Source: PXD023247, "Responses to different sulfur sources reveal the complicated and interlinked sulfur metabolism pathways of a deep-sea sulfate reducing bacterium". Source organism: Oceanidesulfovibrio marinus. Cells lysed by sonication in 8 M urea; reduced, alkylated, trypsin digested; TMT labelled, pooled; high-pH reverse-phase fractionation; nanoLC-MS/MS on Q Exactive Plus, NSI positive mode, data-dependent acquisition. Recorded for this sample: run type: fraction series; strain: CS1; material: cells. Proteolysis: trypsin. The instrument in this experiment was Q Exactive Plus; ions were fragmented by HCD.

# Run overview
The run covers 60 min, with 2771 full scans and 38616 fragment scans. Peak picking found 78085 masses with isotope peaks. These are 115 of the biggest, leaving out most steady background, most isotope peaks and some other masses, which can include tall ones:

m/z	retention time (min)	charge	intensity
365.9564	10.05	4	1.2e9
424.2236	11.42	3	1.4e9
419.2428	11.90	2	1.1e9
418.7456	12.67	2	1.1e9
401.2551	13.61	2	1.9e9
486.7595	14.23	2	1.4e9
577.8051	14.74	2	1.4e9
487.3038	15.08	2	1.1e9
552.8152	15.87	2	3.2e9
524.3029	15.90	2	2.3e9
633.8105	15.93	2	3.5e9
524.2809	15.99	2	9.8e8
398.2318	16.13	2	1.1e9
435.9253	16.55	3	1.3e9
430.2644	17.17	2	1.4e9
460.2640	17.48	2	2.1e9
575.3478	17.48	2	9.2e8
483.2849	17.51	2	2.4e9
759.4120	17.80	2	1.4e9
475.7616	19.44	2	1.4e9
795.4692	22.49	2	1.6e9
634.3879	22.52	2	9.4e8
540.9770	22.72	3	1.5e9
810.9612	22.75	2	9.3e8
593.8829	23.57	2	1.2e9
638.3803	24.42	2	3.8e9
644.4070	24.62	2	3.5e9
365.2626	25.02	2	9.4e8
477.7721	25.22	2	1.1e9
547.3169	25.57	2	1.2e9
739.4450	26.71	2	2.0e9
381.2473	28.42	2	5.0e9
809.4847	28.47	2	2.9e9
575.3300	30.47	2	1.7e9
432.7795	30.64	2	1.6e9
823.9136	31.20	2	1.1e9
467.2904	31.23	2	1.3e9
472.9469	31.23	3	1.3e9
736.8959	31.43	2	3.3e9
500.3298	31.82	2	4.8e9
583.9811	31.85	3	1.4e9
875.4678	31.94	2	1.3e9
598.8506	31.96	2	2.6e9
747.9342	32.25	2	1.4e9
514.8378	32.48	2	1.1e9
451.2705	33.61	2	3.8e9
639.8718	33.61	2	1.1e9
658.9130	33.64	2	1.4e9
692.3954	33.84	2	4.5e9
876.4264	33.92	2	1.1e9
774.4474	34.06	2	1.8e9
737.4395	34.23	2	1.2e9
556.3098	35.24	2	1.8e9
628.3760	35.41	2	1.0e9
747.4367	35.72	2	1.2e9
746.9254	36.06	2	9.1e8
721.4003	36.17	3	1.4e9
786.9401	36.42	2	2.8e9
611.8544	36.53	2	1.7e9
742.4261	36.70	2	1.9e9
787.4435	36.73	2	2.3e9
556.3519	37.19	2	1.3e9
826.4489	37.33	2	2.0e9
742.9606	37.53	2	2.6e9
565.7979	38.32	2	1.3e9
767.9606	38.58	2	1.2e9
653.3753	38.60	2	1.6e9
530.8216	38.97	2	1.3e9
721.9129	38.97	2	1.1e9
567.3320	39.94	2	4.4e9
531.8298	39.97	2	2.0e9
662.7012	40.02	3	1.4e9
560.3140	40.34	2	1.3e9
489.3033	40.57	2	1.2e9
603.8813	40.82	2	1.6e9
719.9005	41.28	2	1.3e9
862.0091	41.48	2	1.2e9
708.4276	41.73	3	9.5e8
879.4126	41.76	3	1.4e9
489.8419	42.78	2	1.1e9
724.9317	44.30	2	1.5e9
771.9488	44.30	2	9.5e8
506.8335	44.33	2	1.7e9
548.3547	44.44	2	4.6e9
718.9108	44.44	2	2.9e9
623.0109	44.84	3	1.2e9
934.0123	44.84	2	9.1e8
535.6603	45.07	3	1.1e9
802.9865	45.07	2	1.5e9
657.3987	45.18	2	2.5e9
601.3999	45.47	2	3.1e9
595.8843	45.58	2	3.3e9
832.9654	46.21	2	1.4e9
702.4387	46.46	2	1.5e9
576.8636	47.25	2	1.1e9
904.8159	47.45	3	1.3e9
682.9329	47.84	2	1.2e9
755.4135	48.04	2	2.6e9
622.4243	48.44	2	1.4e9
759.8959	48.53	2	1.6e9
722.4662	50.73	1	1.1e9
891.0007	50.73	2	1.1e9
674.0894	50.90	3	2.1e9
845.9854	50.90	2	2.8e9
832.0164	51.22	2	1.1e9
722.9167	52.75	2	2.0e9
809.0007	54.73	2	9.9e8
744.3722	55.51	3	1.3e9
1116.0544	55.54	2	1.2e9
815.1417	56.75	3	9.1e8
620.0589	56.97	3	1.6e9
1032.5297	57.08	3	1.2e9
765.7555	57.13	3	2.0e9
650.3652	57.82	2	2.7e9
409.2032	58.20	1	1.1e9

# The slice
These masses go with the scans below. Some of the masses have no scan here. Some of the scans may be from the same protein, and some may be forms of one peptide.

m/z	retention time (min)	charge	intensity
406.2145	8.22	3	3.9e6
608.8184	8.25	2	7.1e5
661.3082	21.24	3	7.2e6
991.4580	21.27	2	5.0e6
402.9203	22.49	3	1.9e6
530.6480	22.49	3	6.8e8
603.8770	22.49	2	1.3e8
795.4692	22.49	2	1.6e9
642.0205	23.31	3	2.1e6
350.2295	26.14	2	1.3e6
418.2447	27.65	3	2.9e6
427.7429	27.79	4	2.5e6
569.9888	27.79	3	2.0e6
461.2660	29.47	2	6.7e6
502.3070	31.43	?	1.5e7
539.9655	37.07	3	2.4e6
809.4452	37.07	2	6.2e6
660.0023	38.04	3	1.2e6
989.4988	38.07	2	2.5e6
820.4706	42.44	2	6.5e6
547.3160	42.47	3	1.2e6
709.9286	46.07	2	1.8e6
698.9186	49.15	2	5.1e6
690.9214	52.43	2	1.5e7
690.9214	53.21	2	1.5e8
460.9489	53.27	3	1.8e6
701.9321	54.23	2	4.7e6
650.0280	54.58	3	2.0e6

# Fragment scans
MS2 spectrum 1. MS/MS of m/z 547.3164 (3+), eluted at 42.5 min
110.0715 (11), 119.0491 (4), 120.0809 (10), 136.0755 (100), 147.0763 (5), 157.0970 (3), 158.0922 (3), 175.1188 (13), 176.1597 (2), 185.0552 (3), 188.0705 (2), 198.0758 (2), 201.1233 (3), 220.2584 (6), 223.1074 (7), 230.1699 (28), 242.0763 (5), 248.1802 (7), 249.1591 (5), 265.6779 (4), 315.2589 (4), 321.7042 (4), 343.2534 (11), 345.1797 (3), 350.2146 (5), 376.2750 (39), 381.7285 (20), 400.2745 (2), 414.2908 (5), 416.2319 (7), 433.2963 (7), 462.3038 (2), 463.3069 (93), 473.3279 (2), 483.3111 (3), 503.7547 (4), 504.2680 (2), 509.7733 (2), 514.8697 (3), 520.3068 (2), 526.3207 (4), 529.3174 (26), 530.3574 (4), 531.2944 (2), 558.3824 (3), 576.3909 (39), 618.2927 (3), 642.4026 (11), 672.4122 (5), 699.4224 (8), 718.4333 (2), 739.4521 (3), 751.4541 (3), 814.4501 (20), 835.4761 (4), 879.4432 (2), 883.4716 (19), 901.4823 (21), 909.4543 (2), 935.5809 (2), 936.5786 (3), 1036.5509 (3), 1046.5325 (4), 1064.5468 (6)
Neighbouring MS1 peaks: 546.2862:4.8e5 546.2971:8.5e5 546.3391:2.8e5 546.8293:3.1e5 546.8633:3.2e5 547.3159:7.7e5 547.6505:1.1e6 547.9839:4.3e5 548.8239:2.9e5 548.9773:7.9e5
Sequence: (+229.16)-IADLGDSYLSK(+229.16)
Conf.: 99%
From: Bacterioferritin (DQK91_16975, A0A6P1ZEG7)
Peak annotations: Y immonium 136.0755, int LS 201.1233, intact tag 230.1699, a1+ 315.2589, b1+ 343.2534, y1+ 376.2750, b2+ 414.2908, y2+ 463.3069, b3+ 529.3174, y3-H2O+ 558.3824, y3+ 576.3909, b4+ 642.4026, b5+ 699.4224, y4+ 739.4521, b6+ 814.4501, b7-H2O+ 883.4716, b7+ 901.4823, a8+ 1036.5509, b8-H2O+ 1046.5325, b8+ 1064.5468

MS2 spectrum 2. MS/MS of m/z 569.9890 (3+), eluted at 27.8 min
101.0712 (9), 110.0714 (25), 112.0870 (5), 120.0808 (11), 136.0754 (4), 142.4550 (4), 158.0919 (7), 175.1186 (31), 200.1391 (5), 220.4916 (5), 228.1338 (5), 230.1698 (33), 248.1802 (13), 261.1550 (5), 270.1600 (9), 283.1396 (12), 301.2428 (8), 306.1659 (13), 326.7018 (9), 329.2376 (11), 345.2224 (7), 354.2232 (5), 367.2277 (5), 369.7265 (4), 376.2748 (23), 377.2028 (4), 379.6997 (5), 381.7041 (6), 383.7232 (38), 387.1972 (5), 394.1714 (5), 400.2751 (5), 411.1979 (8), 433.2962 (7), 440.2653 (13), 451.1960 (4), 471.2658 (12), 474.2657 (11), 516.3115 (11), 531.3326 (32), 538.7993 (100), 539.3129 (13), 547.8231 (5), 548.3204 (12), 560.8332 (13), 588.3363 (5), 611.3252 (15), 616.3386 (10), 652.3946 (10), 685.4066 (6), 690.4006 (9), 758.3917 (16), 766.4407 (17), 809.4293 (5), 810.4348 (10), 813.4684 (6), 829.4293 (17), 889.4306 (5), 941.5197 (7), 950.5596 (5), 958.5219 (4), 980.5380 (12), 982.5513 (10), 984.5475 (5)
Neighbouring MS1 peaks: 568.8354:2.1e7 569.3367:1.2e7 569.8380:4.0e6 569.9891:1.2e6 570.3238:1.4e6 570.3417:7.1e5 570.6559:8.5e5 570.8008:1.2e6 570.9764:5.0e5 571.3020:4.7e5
Sequence: (+229.16)-HTALNIAFHEVAR
Conf.: 99%
From: Homoserine O-acetyltransferase (metXA, A0ABX6NGB7)
Peak annotations: H immonium 110.0714, R-NH3 immonium 112.0870, F immonium 120.0808, y1-NH3+ 158.0919, y1+ 175.1186, intact tag 230.1698, b3-H2O++ 261.1550, b3++ 270.1600, y5++ 306.1659, b4++ 326.7018, y3+ 345.2224, b1+ 367.2277, y6++ 379.6997, b5++ 383.7232, b6++ 440.2653, y4+ 474.2657, b3+ 539.3129, y5+ 611.3252, b4+ 652.3946, y6+ 758.3917, b5+ 766.4407, y7+ 829.4293, b7+ 950.5596

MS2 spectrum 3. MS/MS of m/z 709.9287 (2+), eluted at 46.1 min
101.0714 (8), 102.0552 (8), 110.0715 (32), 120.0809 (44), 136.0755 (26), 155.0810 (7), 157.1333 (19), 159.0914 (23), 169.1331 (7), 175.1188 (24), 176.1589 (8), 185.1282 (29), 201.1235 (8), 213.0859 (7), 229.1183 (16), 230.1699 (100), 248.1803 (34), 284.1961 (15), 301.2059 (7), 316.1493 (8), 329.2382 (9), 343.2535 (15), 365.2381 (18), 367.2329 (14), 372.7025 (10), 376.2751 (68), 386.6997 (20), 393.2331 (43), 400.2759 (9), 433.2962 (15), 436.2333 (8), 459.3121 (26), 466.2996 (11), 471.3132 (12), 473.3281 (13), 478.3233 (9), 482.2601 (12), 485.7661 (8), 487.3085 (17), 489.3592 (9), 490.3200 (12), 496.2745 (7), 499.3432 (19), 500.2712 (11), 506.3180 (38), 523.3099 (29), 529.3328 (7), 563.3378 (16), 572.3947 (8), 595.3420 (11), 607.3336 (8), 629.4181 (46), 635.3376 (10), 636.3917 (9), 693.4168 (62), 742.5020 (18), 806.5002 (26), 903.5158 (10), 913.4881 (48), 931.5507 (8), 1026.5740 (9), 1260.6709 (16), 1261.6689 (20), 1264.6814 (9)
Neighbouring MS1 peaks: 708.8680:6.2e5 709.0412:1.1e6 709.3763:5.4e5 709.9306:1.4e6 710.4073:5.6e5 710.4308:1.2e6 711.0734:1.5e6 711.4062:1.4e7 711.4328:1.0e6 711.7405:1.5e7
Sequence: AIVESLLGIM(+15.99)K(+229.16)
Conf.: 99%
From: Integration host factor subunit alpha (DQK91_03770, A0A6P1ZKF7)
Peak annotations: E immonium 102.0552, a2+ 157.1333, b2+ 185.1282, intact tag 230.1699, b3+ 284.1961, int VES 316.1493, y1+ 376.2751, y2-CH4SO+ 459.3121, b5-H2O+ 482.2601, b5+ 500.2712, y2+ 523.3099, y3-CH4SO+ 572.3947, b6-H2O+ 595.3420, y4-CH4SO+ 629.4181, y3+ 636.3917, y4+ 693.4168, y5-CH4SO+ 742.5020, y5+ 806.5002

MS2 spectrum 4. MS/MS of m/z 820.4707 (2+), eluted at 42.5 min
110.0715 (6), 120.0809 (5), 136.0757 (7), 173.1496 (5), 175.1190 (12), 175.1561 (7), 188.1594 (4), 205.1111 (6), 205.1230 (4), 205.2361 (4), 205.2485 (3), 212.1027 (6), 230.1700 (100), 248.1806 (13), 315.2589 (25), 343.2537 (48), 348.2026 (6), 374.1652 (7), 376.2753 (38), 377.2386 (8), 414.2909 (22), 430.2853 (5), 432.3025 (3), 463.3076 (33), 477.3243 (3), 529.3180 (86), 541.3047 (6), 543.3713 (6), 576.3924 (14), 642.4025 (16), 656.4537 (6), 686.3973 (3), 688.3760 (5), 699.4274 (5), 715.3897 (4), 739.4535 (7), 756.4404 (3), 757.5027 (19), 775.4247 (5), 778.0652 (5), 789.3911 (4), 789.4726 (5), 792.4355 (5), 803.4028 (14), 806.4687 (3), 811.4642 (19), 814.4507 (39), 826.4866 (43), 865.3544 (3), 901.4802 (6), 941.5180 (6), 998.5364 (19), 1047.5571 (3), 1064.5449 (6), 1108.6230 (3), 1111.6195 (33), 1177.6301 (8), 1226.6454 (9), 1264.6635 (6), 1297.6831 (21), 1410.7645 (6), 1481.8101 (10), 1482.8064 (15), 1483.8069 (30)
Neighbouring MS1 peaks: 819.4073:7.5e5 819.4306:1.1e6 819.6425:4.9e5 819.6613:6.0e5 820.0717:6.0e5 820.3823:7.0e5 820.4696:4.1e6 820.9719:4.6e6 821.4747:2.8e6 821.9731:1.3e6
The same neutral mass as scan 1, at another charge and at about the same time. The peaks in common include scan 1's b5+, b6+, b7+, b8+, y1+, y2+, y3+ and y4+.
Sequence: (+229.16)-IADLGDSYLSK(+229.16)
Conf.: 99%
From: Bacterioferritin (DQK91_16975, A0A6P1ZEG7)
Peak annotations: Y immonium 136.0757, intact tag 230.1700, a1+ 315.2589, b1+ 343.2537, y1+ 376.2753, b2+ 414.2909, y2+ 463.3076, b3+ 529.3180, y3+ 576.3924, b4+ 642.4025, b5+ 699.4274, y4+ 739.4535, p-H2O++ 811.4642, b6+ 814.4507, y5+ 826.4866, b7+ 901.4802, y6+ 941.5180, y7+ 998.5364, b8+ 1064.5449, y8+ 1111.6195, b9+ 1177.6301, y9+ 1226.6454, b10+ 1264.6635, y10+ 1297.6831

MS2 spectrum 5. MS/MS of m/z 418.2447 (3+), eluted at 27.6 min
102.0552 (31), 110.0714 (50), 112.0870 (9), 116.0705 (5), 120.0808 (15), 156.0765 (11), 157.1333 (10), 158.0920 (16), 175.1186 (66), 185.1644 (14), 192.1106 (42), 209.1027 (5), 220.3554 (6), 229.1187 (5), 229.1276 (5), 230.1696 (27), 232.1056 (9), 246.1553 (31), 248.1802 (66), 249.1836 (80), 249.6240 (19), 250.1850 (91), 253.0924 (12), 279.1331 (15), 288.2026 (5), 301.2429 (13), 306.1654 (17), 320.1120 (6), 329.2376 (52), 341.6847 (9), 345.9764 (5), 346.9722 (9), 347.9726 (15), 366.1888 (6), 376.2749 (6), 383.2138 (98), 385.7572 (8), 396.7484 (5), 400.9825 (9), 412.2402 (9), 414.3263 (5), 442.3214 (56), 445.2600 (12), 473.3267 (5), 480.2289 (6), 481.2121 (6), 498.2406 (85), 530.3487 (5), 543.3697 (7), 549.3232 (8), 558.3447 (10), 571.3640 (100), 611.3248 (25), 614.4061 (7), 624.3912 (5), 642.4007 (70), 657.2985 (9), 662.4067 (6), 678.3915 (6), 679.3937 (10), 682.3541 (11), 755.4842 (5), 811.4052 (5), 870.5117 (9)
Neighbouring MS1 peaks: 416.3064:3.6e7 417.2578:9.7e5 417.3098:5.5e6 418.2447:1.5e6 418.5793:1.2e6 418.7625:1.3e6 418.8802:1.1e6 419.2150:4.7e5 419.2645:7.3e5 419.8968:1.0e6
Sequence: (+229.16)-VIEALN(+0.98)HAR
Conf.: 99%
From: Bacterioferritin (DQK91_16975, A0A6P1ZEG7)
Peak annotations: E immonium 102.0552, H immonium 110.0714, R-NH3 immonium 112.0870, y1-NH3+ 158.0920, y1+ 175.1186, y3++ 192.1106, int HA 209.1027, int LN(+0.98) 229.1187, y2-NH3+ 229.1276, intact tag 230.1696, y2+ 246.1553, y4++ 249.6240, int N(+0.98)H 253.0924, a1+ 301.2429, y5++ 306.1654, b1+ 329.2376, y6++ 341.6847, y3-NH3+ 366.1888, y3+ 383.2138, p-H2O+++ 412.2402, a2+ 414.3263, b2+ 442.3214, y4-H2O+ 480.2289, y4-NH3+ 481.2121, y4+ 498.2406, a3+ 543.3697, b3+ 571.3640, y5+ 611.3248, a4+ 614.4061, b4-H2O+ 624.3912, b4+ 642.4007, b5+ 755.4842, y7+ 811.4052, b6+ 870.5117

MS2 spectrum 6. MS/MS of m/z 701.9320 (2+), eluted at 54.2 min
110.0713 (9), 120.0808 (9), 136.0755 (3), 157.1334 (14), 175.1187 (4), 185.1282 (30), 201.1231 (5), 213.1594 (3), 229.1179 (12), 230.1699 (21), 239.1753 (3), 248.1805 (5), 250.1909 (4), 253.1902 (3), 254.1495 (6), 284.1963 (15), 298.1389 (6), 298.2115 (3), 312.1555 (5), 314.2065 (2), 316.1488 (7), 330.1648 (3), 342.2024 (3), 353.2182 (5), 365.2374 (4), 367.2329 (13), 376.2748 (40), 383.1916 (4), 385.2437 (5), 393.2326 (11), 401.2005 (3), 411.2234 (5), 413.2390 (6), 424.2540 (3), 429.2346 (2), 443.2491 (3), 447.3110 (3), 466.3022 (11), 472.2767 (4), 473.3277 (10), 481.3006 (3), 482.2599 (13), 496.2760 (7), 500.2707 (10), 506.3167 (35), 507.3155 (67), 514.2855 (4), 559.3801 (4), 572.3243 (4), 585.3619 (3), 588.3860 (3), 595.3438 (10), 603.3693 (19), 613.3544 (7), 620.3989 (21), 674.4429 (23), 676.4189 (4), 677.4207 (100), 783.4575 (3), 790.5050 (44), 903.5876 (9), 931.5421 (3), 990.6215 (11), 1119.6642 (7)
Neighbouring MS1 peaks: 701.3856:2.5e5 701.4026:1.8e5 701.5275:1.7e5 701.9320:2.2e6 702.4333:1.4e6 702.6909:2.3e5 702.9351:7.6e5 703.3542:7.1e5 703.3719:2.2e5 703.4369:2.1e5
Against scan 3, the neutral mass is about 15.99 Da lighter. Shared peaks include that scan's b2+, b3+, b5+ and y1+. Moved by the same mass: that scan's y2+ to 507.3155, y3+ to 620.3989, y4+ to 677.4207, y5+ to 790.5050.
Sequence: AIVESLLGIMK(+229.16)
Conf.: 99%
From: Integration host factor subunit alpha (DQK91_03770, A0A6P1ZKF7)
Peak annotations: a2+ 157.1334, b2+ 185.1282, int SL 201.1231, int IV 213.1594, int VE 229.1179, intact tag 230.1699, b3+ 284.1963, int VES-H2O 298.1389, int ESL-H2O 312.1555, int SLL 314.2065, int VES 316.1488, int ESL 330.1648, int IVE 342.2024, y1+ 376.2748, a4+ 385.2437, b4+ 413.2390, int IVES 429.2346, int ESLL 443.2491, a5+ 472.2767, b5-H2O+ 482.2599, b5+ 500.2707, y2+ 507.3155, a6+ 585.3619, b6-H2O+ 595.3438, y3-NH3+ 603.3693, b6+ 613.3544, y3+ 620.3989, y4+ 677.4207, b8+ 783.4575, y5+ 790.5050, y6+ 903.5876, y7+ 990.6215, y8+ 1119.6642

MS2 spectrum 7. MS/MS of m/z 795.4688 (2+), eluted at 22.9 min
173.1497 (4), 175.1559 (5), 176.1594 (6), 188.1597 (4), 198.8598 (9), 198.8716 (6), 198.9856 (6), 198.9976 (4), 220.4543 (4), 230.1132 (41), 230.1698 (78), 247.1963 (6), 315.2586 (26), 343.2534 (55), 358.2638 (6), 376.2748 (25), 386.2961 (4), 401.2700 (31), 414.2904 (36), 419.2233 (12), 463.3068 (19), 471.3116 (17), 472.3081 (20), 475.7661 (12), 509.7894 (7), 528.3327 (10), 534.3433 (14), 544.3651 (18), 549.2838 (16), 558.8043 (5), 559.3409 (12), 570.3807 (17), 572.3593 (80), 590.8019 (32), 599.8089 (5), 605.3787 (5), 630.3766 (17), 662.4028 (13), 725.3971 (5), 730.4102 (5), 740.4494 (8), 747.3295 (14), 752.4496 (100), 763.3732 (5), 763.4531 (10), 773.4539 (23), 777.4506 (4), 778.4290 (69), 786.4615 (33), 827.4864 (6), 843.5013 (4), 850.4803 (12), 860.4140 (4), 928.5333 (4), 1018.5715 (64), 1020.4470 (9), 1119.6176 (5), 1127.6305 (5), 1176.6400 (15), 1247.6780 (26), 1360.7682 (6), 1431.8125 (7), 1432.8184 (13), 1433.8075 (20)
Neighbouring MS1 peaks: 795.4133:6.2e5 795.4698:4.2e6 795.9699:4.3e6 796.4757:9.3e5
Sequence: (+229.16)-IAGTPASTGAASK(+229.16)
Conf.: 99%
From: Bacterioferritin (DQK91_16975, A0A6P1ZEG7)
Peak annotations: int AGT 230.1132, intact tag 230.1698, a1+ 315.2586, b1+ 343.2534, y1-H2O+ 358.2638, y1+ 376.2748, a2+ 386.2961, b2+ 414.2904, y2+ 463.3068, b3+ 471.3116, y9++ 509.7894, y3+ 534.3433, a4+ 544.3651, b4+ 572.3593, y4+ 605.3787, y5+ 662.4028, b6+ 740.4494, y6+ 763.4531, p-H2O++ 786.4615, b7+ 827.4864, y7+ 850.4803, b8+ 928.5333, y9+ 1018.5715, y10+ 1119.6176, b11+ 1127.6305, y11+ 1176.6400, y12+ 1247.6780

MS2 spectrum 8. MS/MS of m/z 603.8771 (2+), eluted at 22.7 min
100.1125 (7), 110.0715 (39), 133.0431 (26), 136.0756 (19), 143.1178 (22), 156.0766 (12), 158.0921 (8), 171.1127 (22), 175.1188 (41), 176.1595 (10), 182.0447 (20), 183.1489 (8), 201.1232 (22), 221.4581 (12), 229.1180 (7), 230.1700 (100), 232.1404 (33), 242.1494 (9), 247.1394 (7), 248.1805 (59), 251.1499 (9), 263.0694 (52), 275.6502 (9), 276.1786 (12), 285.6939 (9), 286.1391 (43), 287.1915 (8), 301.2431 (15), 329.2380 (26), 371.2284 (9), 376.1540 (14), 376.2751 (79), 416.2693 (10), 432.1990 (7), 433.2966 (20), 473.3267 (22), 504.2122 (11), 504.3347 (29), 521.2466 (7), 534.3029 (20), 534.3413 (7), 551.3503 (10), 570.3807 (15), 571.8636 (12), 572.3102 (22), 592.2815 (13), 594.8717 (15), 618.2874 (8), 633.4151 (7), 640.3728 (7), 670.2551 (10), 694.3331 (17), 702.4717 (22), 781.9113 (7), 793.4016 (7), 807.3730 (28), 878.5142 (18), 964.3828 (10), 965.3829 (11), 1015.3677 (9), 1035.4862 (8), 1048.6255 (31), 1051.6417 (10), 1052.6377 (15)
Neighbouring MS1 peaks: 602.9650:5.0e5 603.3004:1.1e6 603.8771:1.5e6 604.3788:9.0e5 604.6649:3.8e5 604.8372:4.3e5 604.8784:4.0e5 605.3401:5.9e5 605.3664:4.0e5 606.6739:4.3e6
Sequence: (+229.16)-VSGTSIGK(+229.16)
Conf.: 98%
From: Large ribosomal subunit protein uL3 (rplC, A0A6P1ZDV1)
Peak annotations: intact tag 230.1700, a1+ 301.2431, b1+ 329.2380, y1+ 376.2751, b2+ 416.2693, y2+ 433.2966, p-H2O++ 594.8717, y4+ 633.4151, y7+ 878.5142

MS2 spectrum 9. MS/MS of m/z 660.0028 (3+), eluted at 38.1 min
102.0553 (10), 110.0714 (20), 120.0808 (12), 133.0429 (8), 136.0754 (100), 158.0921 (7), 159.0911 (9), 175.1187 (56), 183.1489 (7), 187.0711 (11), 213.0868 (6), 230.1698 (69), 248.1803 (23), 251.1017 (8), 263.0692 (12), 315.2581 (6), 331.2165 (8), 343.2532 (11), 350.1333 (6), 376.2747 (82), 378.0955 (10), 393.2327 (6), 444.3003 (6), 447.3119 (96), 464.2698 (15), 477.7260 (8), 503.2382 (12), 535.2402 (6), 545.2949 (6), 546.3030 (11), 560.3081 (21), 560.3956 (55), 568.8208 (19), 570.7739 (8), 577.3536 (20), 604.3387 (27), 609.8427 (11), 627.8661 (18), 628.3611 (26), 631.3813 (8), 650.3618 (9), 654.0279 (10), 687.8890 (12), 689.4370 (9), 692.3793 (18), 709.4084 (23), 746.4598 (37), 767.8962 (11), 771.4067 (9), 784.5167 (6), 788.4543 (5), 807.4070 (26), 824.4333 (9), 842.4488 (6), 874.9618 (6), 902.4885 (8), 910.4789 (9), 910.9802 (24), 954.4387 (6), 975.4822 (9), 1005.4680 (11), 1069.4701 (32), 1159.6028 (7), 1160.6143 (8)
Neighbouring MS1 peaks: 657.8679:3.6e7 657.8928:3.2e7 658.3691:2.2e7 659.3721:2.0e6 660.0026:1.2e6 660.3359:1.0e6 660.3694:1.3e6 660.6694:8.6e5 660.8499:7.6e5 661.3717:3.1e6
Sequence: (+229.16)-YALDDM(+15.99)DYGELAK(+229.16)
Conf.: 99%
From: Bacterioferritin (DQK91_16975, A0A6P1ZEG7)
Peak annotations: E immonium 102.0553, Y immonium 136.0754, int GE 187.0711, intact tag 230.1698, int DM(+15.99) 263.0692, int YGE 350.1333, y1+ 376.2747, int DDM(+15.99) 378.0955, b1+ 393.2327, y2+ 447.3119, b2+ 464.2698, y3+ 560.3956, b3+ 577.3536, y4+ 689.4370, b4+ 692.3793, y5+ 746.4598, b5+ 807.4070, b6+ 954.4387, b7-CH4SO+ 1005.4680, b7+ 1069.4701

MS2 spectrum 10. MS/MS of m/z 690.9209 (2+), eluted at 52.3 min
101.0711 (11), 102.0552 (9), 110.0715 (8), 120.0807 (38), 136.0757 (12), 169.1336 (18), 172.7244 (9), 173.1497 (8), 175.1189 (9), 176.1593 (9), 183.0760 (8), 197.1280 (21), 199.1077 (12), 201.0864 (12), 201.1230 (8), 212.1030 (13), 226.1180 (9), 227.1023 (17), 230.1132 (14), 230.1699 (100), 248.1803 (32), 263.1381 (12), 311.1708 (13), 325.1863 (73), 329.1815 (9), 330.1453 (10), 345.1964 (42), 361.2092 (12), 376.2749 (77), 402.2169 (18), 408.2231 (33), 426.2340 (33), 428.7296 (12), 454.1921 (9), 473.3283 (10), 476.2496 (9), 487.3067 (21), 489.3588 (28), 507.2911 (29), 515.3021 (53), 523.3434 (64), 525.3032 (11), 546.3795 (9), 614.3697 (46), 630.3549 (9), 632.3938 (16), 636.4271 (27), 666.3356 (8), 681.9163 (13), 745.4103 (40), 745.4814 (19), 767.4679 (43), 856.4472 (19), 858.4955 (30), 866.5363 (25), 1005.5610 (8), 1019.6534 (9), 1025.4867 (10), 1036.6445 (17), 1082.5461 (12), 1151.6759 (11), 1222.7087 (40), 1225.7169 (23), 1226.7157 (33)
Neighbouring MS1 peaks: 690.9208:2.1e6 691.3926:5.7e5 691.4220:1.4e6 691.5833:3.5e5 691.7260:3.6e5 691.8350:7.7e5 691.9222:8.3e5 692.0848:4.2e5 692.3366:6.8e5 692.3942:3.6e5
Sequence: (+229.16)-N(+0.98)GLVMIFK(+229.16)
Conf.: 99%
From: Large ribosomal subunit protein uL3 (rplC, A0A6P1ZDV1)
Peak annotations: F immonium 120.0807, intact tag 230.1699, b1+ 345.1964, y1+ 376.2749, b2+ 402.2169, a3+ 487.3067, b3+ 515.3021, y2+ 523.3434, b4+ 614.3697, y3+ 636.4271, p-H2O++ 681.9163, b5+ 745.4103, y4+ 767.4679, b6+ 858.4955, y5+ 866.5363, b7+ 1005.5610, y7+ 1036.6445

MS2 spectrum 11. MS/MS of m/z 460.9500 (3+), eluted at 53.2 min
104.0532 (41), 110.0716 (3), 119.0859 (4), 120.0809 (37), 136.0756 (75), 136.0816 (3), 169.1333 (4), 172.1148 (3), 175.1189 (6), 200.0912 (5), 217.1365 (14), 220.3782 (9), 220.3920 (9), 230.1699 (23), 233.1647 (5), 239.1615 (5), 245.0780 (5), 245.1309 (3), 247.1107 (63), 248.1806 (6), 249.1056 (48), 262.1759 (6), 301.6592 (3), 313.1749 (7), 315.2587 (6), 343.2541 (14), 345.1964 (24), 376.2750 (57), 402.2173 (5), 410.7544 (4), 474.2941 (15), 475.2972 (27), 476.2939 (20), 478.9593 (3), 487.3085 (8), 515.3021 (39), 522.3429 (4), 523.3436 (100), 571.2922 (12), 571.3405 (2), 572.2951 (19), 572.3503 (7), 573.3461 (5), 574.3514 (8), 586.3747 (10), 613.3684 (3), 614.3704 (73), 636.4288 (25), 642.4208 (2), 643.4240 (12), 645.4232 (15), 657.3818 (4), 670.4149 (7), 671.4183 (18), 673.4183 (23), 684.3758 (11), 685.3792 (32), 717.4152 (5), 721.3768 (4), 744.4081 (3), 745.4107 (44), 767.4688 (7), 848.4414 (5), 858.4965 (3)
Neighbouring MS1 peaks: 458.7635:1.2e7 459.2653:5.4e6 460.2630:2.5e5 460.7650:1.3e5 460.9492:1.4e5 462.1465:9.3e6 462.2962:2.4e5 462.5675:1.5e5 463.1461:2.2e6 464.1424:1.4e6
Same neutral mass as scan 10, at another charge. Shared peaks include that scan's b3+, b4+, b5+, b6+, y1+, y2+, y3+ and y4+.
Sequence: (+229.16)-N(+0.98)GLVMIFK(+229.16)
Conf.: 99%
From: Large ribosomal subunit protein uL3 (rplC, A0A6P1ZDV1)
Peak annotations: M immonium 104.0532, F immonium 120.0809, int MI-CO 217.1365, intact tag 230.1699, int MI 245.1309, y2++ 262.1759, b1+ 345.1964, y1+ 376.2750, b2+ 402.2173, a3+ 487.3085, b3+ 515.3021, y2+ 523.3436, a4+ 586.3747, b4+ 614.3704, y3+ 636.4288, a5+ 717.4152, b5+ 745.4107, y4+ 767.4688, b6+ 858.4965

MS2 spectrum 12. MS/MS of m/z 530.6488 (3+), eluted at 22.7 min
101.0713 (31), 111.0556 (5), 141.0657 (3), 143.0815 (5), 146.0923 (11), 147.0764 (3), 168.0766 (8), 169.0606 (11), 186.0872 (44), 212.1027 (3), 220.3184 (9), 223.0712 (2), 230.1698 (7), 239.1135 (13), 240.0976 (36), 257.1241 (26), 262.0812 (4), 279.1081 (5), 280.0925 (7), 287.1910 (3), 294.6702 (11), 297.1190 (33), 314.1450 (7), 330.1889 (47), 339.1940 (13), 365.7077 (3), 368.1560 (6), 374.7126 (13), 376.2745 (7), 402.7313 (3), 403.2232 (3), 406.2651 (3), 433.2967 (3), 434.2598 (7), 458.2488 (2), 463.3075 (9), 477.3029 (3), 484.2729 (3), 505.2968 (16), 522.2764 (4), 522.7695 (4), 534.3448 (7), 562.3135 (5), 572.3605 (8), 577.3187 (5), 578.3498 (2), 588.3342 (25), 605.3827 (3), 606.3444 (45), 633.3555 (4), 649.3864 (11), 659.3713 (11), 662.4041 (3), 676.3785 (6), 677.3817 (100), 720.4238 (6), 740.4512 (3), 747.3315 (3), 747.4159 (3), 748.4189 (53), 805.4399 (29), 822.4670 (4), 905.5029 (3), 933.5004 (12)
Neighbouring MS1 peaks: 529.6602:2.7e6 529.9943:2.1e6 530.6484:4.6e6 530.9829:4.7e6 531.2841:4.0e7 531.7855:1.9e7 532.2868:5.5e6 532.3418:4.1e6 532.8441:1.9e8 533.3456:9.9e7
The same neutral mass as scan 7, at another charge and at about the same time. The peaks in common include that scan's b4+, b6+, y1+, y2+, y3+, y4+ and y5+.
Sequence: (+229.16)-IAGTPASTGAASK(+229.16)
Conf.: 90%
From: Bacterioferritin (DQK91_16975, A0A6P1ZEG7)
Peak annotations: intact tag 230.1698, y1+ 376.2745, y2+ 463.3075, y3+ 534.3448, b4+ 572.3605, y4+ 605.3827, y5+ 662.4041, b6+ 740.4512

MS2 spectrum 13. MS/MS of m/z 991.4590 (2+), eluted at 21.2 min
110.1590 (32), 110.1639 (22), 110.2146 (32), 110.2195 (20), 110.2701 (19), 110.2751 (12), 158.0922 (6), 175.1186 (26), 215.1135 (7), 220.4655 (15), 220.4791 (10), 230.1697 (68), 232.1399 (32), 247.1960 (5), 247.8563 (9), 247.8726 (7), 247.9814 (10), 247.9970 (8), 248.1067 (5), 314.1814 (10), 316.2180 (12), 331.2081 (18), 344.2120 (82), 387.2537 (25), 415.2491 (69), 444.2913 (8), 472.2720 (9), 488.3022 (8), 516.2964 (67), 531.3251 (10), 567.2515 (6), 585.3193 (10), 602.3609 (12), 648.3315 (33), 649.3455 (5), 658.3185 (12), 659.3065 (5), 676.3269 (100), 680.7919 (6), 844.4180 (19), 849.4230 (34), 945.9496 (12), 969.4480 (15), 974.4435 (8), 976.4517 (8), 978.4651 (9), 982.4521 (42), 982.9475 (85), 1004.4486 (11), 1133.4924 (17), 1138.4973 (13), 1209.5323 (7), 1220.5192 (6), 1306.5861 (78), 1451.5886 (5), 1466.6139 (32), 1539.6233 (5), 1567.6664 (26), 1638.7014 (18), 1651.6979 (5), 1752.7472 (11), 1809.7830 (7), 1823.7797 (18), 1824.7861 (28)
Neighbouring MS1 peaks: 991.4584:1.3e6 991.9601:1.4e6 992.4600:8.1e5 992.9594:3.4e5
Sequence: (+229.16)-NATC(+57.02)PAC(+57.02)ESC(+57.02)ASLVGR
Conf.: 99%
From: Uncharacterized protein (E8L03_06690, A0ABX6NDF2)
Peak annotations: y1-NH3+ 158.0922, y1+ 175.1186, y2-NH3+ 215.1135, intact tag 230.1697, y2+ 232.1399, y3-NH3+ 314.1814, a1+ 316.2180, y3+ 331.2081, b1+ 344.2120, a2+ 387.2537, b2+ 415.2491, y4+ 444.2913, a3+ 488.3022, b3+ 516.2964, y5+ 531.3251, y6+ 602.3609, a4+ 648.3315, b4-H2O+ 658.3185, b4-NH3+ 659.3065, b4+ 676.3269, b6+ 844.4180, y8+ 849.4230, a7+ 976.4517, y9+ 978.4651, p-H2O++ 982.4521, p-NH3++ 982.9475, b7+ 1004.4486, b8+ 1133.4924, y10+ 1138.4973, y11+ 1209.5323, b9+ 1220.5192, y12+ 1306.5861, b11+ 1451.5886, y13+ 1466.6139, y14+ 1567.6664, y15+ 1638.7014, b13+ 1651.6979

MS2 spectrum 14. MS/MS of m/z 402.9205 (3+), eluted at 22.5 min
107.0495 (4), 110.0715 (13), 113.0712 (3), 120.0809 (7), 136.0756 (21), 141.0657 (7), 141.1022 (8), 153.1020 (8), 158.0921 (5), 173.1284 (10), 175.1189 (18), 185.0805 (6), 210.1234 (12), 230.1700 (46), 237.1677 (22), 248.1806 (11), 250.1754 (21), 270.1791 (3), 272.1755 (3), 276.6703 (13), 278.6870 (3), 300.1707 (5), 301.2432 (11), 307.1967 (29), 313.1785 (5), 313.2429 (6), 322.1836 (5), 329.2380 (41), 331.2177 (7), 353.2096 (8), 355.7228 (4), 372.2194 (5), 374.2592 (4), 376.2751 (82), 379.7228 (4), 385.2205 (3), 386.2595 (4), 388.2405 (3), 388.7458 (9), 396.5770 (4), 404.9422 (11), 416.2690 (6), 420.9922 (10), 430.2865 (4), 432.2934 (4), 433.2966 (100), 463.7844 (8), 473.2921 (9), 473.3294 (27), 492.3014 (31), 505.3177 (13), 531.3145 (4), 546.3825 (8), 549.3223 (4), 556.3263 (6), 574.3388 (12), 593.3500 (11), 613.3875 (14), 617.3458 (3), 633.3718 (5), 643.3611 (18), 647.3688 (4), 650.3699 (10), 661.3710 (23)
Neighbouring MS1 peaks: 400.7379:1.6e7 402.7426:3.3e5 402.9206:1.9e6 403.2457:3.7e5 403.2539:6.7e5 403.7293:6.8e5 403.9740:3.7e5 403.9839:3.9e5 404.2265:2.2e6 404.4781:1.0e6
Same neutral mass as scan 8, at another charge and at about the same time. The peaks in common include that scan's b1+, b2+, y1+ and y2+.
Sequence: (+229.16)-VSGTSIGK(+229.16)
Conf.: 99%
From: Large ribosomal subunit protein uL3 (rplC, A0A6P1ZDV1)
Peak annotations: intact tag 230.1700, a1+ 301.2432, b1+ 329.2380, y1+ 376.2751, b2+ 416.2690, y2+ 433.2966, b3+ 473.2921, y3+ 546.3825, b4-H2O+ 556.3263, b4+ 574.3388, a5+ 633.3718, b5-H2O+ 643.3611, b5+ 661.3710

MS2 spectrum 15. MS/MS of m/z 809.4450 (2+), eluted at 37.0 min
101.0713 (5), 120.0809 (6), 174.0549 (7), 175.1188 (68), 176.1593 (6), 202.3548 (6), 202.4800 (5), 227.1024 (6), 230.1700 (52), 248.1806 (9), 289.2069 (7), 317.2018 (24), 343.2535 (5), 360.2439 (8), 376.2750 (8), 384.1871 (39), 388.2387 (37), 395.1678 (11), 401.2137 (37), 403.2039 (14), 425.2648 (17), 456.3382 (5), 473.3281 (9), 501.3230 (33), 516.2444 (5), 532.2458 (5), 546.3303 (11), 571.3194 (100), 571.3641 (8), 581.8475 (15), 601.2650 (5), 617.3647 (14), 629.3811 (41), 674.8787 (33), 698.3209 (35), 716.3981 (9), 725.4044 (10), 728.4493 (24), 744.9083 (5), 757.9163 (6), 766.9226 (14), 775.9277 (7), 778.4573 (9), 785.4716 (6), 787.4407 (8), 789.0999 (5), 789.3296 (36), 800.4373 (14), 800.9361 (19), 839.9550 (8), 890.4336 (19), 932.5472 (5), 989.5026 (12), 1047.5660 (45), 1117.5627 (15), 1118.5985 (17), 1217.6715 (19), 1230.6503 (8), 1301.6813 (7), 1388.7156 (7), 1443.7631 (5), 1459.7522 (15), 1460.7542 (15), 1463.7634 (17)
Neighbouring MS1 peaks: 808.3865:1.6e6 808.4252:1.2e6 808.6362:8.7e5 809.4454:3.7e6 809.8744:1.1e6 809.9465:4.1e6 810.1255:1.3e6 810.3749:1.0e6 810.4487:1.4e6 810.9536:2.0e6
Sequence: (+229.16)-SAIQVGFDAVPER
Conf.: 99%
From: Large ribosomal subunit protein uL3 (rplC, A0A6P1ZDV1)
Peak annotations: Q immonium 101.0713, F immonium 120.0809, y1+ 175.1188, int PE 227.1024, intact tag 230.1700, a1+ 289.2069, b1+ 317.2018, a2+ 360.2439, y3-NH3+ 384.1871, b2+ 388.2387, y3+ 401.2137, a3+ 473.3281, b3+ 501.3230, y5+ 571.3194, b4+ 629.3811, b5+ 728.4493, b6+ 785.4716, p-H2O++ 800.4373, p-NH3++ 800.9361, y8+ 890.4336, b7+ 932.5472, y9+ 989.5026, b8+ 1047.5660, y10+ 1117.5627, b9+ 1118.5985, b10+ 1217.6715, y11+ 1230.6503, y12+ 1301.6813, b12+ 1443.7631

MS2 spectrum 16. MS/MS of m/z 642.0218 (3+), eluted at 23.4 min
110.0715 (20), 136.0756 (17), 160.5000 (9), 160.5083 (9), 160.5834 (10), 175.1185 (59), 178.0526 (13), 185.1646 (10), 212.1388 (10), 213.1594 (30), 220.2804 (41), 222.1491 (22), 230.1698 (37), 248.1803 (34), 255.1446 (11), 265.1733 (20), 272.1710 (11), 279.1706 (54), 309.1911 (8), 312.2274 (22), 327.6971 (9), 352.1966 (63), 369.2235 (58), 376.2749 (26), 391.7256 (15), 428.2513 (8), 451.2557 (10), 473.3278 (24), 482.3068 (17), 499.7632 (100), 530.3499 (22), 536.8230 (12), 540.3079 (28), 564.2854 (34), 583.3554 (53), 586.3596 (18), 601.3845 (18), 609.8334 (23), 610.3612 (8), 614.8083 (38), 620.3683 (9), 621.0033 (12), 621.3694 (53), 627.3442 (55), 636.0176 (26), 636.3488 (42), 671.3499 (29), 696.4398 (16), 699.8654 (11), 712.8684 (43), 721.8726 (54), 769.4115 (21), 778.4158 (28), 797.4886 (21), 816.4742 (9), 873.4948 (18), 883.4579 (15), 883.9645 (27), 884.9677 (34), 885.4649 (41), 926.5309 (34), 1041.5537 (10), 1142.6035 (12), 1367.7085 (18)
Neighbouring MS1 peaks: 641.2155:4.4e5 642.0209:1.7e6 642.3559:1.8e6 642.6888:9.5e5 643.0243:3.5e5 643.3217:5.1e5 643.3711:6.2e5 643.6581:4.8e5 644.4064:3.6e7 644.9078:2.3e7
Sequence: (+229.16)-GRNPQTDETITLPPR
Conf.: 99%
From: Integration host factor subunit alpha (DQK91_03770, A0A6P1ZKF7)
Peak annotations: y1+ 175.1185, b2++ 222.1491, intact tag 230.1698, y2-NH3+ 255.1446, y2+ 272.1710, b3++ 279.1706, b4++ 327.6971, y3-NH3+ 352.1966, y3+ 369.2235, b5++ 391.7256, y4+ 482.3068, b7++ 499.7632, b3-NH3+ 540.3079, b8++ 564.2854, y5+ 583.3554, b9++ 614.8083, p-H2O+++ 636.0176, p-NH3+++ 636.3488, b10++ 671.3499, y6+ 696.4398, b11-H2O++ 712.8684, b11++ 721.8726, b12-H2O++ 769.4115, b12++ 778.4158, y7+ 797.4886, y8+ 926.5309, y9+ 1041.5537, y10+ 1142.6035, y12+ 1367.7085

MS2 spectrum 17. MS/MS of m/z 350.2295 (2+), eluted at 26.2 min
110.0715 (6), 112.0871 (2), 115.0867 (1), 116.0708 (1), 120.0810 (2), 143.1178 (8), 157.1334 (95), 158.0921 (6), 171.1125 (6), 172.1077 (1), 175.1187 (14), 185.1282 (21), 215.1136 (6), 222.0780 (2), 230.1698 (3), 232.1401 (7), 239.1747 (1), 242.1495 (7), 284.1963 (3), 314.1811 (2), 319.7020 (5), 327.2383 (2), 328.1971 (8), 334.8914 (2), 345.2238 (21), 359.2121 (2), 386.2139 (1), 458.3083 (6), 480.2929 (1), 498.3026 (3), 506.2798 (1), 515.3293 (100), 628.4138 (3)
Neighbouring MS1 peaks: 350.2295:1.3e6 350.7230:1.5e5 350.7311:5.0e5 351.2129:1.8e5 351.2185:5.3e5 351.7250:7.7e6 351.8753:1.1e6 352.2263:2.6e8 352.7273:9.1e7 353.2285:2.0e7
Sequence: ALGILGR
Conf.: 99%
From: Large ribosomal subunit protein uL3 (rplC, A0A6P1ZDV1)
Peak annotations: R-NH3 immonium 112.0871, int LG-CO 143.1178, a2+ 157.1334, y1-NH3+ 158.0921, int LG 171.1125, y1+ 175.1187, b2+ 185.1282, y2-NH3+ 215.1136, y2+ 232.1401, b3+ 242.1495, int LGI 284.1963, y3-NH3+ 328.1971, y3+ 345.2238, y4+ 458.3083, y5-NH3+ 498.3026, y5+ 515.3293, y6+ 628.4138

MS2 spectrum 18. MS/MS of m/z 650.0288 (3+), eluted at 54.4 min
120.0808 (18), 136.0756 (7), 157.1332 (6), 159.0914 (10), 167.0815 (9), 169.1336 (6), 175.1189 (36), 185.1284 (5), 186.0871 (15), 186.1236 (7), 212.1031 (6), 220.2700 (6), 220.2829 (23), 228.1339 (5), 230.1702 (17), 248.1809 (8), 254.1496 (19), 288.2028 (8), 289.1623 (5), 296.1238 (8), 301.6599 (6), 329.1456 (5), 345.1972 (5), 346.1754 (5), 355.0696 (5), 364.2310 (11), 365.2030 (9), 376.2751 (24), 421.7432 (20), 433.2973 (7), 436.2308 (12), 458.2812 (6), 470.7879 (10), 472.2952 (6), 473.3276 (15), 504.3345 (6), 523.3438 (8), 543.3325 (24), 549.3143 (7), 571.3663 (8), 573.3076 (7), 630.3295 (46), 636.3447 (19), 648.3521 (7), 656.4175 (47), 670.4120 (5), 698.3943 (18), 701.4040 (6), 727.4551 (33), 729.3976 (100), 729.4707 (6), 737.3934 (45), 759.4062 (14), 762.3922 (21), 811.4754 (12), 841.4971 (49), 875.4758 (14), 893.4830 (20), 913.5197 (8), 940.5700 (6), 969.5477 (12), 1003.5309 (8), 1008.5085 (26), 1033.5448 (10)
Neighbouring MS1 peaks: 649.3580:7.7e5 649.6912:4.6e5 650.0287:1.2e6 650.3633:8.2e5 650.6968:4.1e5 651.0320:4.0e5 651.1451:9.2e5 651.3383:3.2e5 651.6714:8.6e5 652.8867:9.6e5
Sequence: (+229.16)-IEALANVDGVTSIFNR
Conf.: 99%
From: diguanylate cyclase (DQK91_06535, A0A6P1ZIF7)
Peak annotations: F immonium 120.0808, y1+ 175.1189, intact tag 230.1702, y2+ 289.1623, int NVD 329.1456, y3+ 436.2308, b2+ 472.2952, b3+ 543.3325, y4+ 549.3143, y5+ 636.3447, b4+ 656.4175, b5+ 727.4551, y6+ 737.3934, b6+ 841.4971, y8-H2O+ 875.4758, y8+ 893.4830, b7+ 940.5700, y9+ 1008.5085
Likely also present: (+229.16)-DEVGVLASALNNM(+15.99)VLR [z=3] - y2+ 288.2028, b3+ 573.3076, b4+ 630.3295, y5+ 648.3521, b5+ 729.3976, y6+ 762.3922, b7+ 913.5197, y9+ 1033.5448

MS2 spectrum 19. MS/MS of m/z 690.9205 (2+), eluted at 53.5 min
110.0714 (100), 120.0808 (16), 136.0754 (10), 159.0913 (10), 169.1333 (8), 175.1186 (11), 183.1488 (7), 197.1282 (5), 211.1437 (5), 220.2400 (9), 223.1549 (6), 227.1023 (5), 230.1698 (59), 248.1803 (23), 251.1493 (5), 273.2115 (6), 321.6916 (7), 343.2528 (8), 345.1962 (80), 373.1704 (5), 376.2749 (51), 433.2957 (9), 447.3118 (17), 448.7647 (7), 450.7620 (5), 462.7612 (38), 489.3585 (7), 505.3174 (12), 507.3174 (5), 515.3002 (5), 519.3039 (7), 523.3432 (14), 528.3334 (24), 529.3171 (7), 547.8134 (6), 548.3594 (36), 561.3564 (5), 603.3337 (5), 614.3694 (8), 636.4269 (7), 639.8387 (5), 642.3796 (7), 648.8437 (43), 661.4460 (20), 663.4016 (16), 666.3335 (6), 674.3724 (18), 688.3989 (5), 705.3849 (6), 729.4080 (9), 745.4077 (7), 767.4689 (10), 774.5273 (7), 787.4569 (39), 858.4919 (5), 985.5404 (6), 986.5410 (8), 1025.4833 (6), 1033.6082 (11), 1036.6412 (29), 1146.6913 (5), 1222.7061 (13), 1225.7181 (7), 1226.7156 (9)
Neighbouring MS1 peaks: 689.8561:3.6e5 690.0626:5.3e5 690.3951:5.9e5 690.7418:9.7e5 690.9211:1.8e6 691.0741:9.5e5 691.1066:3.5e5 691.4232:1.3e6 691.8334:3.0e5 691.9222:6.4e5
Same precursor as scan 10. Recurring here: scan 10's b4+, b5+, b6+, y1+, y2+, y3+, y4+ and y7+.
Sequence: (+229.16)-N(+0.98)GLVMIFK(+229.16)
Conf.: 99%
From: Large ribosomal subunit protein uL3 (rplC, A0A6P1ZDV1)
Peak annotations: F immonium 120.0808, intact tag 230.1698, b1+ 345.1962, y1+ 376.2749, b3+ 515.3002, y2+ 523.3432, b4+ 614.3694, y3+ 636.4269, b5+ 745.4077, y4+ 767.4689, b6+ 858.4919, y7+ 1036.6412

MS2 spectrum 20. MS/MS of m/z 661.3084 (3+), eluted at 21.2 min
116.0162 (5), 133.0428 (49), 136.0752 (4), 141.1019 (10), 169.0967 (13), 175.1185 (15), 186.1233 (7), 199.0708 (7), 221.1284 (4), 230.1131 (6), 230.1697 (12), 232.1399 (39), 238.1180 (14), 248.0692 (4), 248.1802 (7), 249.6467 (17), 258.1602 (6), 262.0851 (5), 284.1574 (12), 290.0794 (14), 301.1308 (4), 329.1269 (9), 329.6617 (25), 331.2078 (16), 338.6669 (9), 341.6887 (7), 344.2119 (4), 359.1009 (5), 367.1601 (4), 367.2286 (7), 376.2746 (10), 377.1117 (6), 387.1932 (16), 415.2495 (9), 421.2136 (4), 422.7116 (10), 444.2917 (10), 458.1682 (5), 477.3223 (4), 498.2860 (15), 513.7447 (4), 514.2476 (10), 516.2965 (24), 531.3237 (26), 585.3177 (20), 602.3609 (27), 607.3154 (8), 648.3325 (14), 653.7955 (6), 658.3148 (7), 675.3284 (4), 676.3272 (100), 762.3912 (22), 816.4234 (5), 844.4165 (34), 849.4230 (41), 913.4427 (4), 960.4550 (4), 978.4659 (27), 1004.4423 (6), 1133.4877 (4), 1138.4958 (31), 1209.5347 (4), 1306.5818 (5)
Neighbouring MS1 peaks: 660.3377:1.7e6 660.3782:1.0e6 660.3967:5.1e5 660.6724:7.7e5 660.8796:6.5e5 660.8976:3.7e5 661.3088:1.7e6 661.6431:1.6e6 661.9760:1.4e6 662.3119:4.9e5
The same neutral mass as scan 13, in a different charge state and at about the same time. Shared peaks include scan 13's y4+, y5+, y6+, y8+, y9+, y10+, y11+ and y12+.
Sequence: (+229.16)-NATC(+57.02)PAC(+57.02)ESC(+57.02)ASLVGR
Conf.: 99%
From: Uncharacterized protein (E8L03_06690, A0ABX6NDF2)
Peak annotations: C(cam) immonium 133.0428, int PA-CO 141.1019, int PA 169.0967, y1+ 175.1185, intact tag 230.1697, y2+ 232.1399, int SC(+57.02) 248.0692, int TC(+57.02) 262.0851, int C(+57.02)E 290.0794, int C(+57.02)PA 329.1269, y3+ 331.2078, b1+ 344.2119, int C(+57.02)ES-H2O 359.1009, int C(+57.02)ES 377.1117, b2+ 415.2495, y4+ 444.2917, int PAC(+57.02)E 458.1682, b3-H2O+ 498.2860, b3+ 516.2965, y5+ 531.3237, y6+ 602.3609, a4+ 648.3325, y12++ 653.7955, b4-H2O+ 658.3148, b4+ 676.3272, y7+ 762.3912, a6+ 816.4234, b6+ 844.4165, y8+ 849.4230, y9-H2O+ 960.4550, y9+ 978.4659, b7+ 1004.4423, b8+ 1133.4877, y10+ 1138.4958, y11+ 1209.5347, y12+ 1306.5818

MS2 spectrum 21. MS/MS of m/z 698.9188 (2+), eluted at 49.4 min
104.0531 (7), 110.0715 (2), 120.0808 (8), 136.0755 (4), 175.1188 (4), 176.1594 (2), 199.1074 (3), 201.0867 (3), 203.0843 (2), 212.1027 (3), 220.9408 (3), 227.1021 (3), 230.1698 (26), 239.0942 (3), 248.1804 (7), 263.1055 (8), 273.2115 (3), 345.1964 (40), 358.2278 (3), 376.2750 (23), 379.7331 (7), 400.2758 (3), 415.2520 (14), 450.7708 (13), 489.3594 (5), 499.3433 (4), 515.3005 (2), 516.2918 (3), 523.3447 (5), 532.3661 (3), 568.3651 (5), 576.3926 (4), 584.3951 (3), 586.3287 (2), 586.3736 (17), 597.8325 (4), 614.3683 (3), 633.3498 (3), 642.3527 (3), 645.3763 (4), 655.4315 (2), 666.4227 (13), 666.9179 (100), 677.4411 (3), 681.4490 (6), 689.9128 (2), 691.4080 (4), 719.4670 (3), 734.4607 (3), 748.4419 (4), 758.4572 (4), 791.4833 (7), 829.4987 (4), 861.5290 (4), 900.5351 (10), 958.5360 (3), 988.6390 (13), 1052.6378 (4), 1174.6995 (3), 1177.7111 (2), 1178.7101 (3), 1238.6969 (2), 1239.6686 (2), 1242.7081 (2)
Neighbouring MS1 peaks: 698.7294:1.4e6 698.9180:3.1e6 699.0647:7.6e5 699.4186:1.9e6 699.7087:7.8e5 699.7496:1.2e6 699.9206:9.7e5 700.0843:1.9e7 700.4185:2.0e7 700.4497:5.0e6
Compared with scan 11, the neutral mass is about 15.99 Da heavier. Recurring here: scan 11's b1+, b3+, b4+, y1+ and y2+.
Sequence: (+229.16)-N(+0.98)GLVM(+15.99)IFK(+229.16)
Conf.: 99%
From: Large ribosomal subunit protein uL3 (rplC, A0A6P1ZDV1)
Peak annotations: M immonium 104.0531, F immonium 120.0808, intact tag 230.1698, b1+ 345.1964, y1+ 376.2750, b3+ 515.3005, y2+ 523.3447, a4+ 586.3736, b4+ 614.3683, p-CH4SO++ 666.9179, p-H2O++ 689.9128, y4-CH4SO+ 719.4670, y7-CH4SO+ 988.6390, y7+ 1052.6378

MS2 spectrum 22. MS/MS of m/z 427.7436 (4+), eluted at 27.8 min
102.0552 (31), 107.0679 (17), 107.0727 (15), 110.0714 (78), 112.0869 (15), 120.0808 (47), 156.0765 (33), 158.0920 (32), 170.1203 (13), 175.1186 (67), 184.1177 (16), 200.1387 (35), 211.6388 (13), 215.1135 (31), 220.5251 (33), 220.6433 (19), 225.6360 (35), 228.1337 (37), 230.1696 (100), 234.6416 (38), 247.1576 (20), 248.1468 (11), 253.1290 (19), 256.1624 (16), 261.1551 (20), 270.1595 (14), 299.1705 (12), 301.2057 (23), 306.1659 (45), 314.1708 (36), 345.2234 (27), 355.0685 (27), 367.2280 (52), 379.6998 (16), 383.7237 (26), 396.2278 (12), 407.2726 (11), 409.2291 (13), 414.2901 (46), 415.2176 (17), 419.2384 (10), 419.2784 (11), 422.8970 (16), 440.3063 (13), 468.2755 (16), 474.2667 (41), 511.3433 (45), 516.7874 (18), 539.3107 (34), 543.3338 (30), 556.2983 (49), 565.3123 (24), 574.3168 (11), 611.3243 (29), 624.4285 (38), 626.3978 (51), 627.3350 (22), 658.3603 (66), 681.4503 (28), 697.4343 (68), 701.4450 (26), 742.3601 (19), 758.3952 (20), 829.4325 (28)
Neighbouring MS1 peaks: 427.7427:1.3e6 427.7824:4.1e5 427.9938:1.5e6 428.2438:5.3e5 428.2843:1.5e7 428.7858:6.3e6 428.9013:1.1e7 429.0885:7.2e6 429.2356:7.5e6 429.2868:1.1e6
The same neutral mass as scan 2, at another charge and at about the same time. Shared peaks include scan 2's y1+, y3+, y4+, y5+, y5++, y6+, y6++ and y7+.
Sequence: (+229.16)-HTALNIAFHEVAR
Conf.: 99%
From: Homoserine O-acetyltransferase (metXA, A0ABX6NGB7)
Peak annotations: E immonium 102.0552, H immonium 110.0714, R-NH3 immonium 112.0869, F immonium 120.0808, y1-NH3+ 158.0920, y1+ 175.1186, b1++ 184.1177, b2-H2O++ 225.6360, intact tag 230.1696, b2++ 234.6416, b3-H2O++ 261.1551, b3++ 270.1595, int ALN 299.1705, y5++ 306.1659, y3+ 345.2234, b1+ 367.2280, y6++ 379.6998, b5++ 383.7237, y7++ 415.2176, b2+ 468.2755, y4+ 474.2667, b3+ 539.3107, y5+ 611.3243, y6+ 758.3952, y7+ 829.4325

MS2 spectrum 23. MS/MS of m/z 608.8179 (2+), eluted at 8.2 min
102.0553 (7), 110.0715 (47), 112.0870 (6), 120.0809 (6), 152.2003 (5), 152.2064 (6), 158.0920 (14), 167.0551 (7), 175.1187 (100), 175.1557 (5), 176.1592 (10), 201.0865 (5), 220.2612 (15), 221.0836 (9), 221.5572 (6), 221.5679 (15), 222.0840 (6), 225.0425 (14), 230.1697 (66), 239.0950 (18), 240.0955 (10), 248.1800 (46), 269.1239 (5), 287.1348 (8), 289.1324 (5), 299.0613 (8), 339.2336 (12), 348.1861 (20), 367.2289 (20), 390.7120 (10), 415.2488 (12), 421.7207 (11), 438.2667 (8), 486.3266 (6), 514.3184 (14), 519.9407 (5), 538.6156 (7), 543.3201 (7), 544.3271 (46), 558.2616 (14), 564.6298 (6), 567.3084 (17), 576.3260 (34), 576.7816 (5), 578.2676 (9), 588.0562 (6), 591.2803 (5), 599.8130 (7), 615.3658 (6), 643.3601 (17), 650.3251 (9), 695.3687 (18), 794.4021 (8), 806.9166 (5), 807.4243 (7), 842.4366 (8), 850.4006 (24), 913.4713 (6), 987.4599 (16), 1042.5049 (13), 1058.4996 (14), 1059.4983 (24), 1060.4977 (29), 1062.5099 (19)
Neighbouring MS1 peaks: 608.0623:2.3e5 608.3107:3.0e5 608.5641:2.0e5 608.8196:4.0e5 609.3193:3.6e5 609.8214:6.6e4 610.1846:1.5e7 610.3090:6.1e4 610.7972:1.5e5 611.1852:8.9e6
Sequence: (+229.16)-HAEQFAER
Conf.: 99%
From: Bacterioferritin (DQK91_16975, A0A6P1ZEG7)
Peak annotations: E immonium 102.0553, H immonium 110.0715, R-NH3 immonium 112.0870, F immonium 120.0809, y1-NH3+ 158.0920, y1+ 175.1187, intact tag 230.1697, y2-NH3+ 287.1348, a1+ 339.2336, b4++ 348.1861, b1+ 367.2289, b5++ 421.7207, b2+ 438.2667, b3+ 567.3084, p-H2O++ 599.8130, y5+ 650.3251, b4+ 695.3687, b5+ 842.4366, y7+ 850.4006, b6+ 913.4713, b7+ 1042.5049

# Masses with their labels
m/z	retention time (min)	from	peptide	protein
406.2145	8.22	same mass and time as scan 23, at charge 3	(+229.16)-HAEQFAER	Bacterioferritin (A0A6P1ZEG7)
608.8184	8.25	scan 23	(+229.16)-HAEQFAER	Bacterioferritin (A0A6P1ZEG7)
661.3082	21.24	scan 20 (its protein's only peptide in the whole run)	(+229.16)-NATC(+57.02)PAC(+57.02)ESC(+57.02)ASLVGR	Uncharacterized protein (A0ABX6NDF2) (rests on one peptide)
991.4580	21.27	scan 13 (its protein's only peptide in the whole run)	(+229.16)-NATC(+57.02)PAC(+57.02)ESC(+57.02)ASLVGR	Uncharacterized protein (A0ABX6NDF2) (rests on one peptide)
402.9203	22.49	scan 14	(+229.16)-VSGTSIGK(+229.16)	rplC
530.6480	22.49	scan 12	(+229.16)-IAGTPASTGAASK(+229.16)	Bacterioferritin (A0A6P1ZEG7)
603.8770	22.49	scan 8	(+229.16)-VSGTSIGK(+229.16)	rplC
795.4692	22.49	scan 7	(+229.16)-IAGTPASTGAASK(+229.16)	Bacterioferritin (A0A6P1ZEG7)
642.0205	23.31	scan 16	(+229.16)-GRNPQTDETITLPPR	Integration host factor subunit alpha (A0A6P1ZKF7)
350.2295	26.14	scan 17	ALGILGR	rplC
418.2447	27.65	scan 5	(+229.16)-VIEALN(+0.98)HAR	Bacterioferritin (A0A6P1ZEG7)
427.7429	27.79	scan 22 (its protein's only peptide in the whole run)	(+229.16)-HTALNIAFHEVAR	metXA (rests on one peptide)
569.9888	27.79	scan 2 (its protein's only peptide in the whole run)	(+229.16)-HTALNIAFHEVAR	metXA (rests on one peptide)
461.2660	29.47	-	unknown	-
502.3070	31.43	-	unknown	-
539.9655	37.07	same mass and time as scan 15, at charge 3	(+229.16)-SAIQVGFDAVPER	rplC
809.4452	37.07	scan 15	(+229.16)-SAIQVGFDAVPER	rplC
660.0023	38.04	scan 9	(+229.16)-YALDDM(+15.99)DYGELAK(+229.16)	Bacterioferritin (A0A6P1ZEG7)
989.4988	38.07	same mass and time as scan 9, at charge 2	(+229.16)-YALDDM(+15.99)DYGELAK(+229.16)	Bacterioferritin (A0A6P1ZEG7)
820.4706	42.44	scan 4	(+229.16)-IADLGDSYLSK(+229.16)	Bacterioferritin (A0A6P1ZEG7)
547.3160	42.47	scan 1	(+229.16)-IADLGDSYLSK(+229.16)	Bacterioferritin (A0A6P1ZEG7)
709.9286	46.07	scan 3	AIVESLLGIM(+15.99)K(+229.16)	Integration host factor subunit alpha (A0A6P1ZKF7)
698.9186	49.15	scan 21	(+229.16)-N(+0.98)GLVM(+15.99)IFK(+229.16)	rplC
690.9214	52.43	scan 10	(+229.16)-N(+0.98)GLVMIFK(+229.16)	rplC
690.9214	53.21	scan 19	(+229.16)-N(+0.98)GLVMIFK(+229.16)	rplC
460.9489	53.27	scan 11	(+229.16)-N(+0.98)GLVMIFK(+229.16)	rplC
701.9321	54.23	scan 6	AIVESLLGIMK(+229.16)	Integration host factor subunit alpha (A0A6P1ZKF7)
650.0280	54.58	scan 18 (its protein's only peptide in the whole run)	(+229.16)-IEALANVDGVTSIFNR	diguanylate cyclase (A0A6P1ZIF7) (rests on one peptide)

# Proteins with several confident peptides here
- Scans 1, 4, 5, 7, 9, 12 and 23: 5 peptides of Bacterioferritin (DQK91_16975, A0A6P1ZEG7). These scans cover residues 10-18, 33-45, 57-64 and 144-167 of its 176 residues.
- Scans 3, 6 and 16: 2 peptides of Integration host factor subunit alpha (DQK91_03770, A0A6P1ZKF7). These scans cover residues 28-38 and 65-79 of its 97 residues.
- Scans 8, 10, 11, 14, 15, 17, 19 and 21: 4 peptides of Large ribosomal subunit protein uL3 (rplC, A0A6P1ZDV1). These scans cover residues 2-8, 47-59, 110-117 and 199-206 of its 208 residues.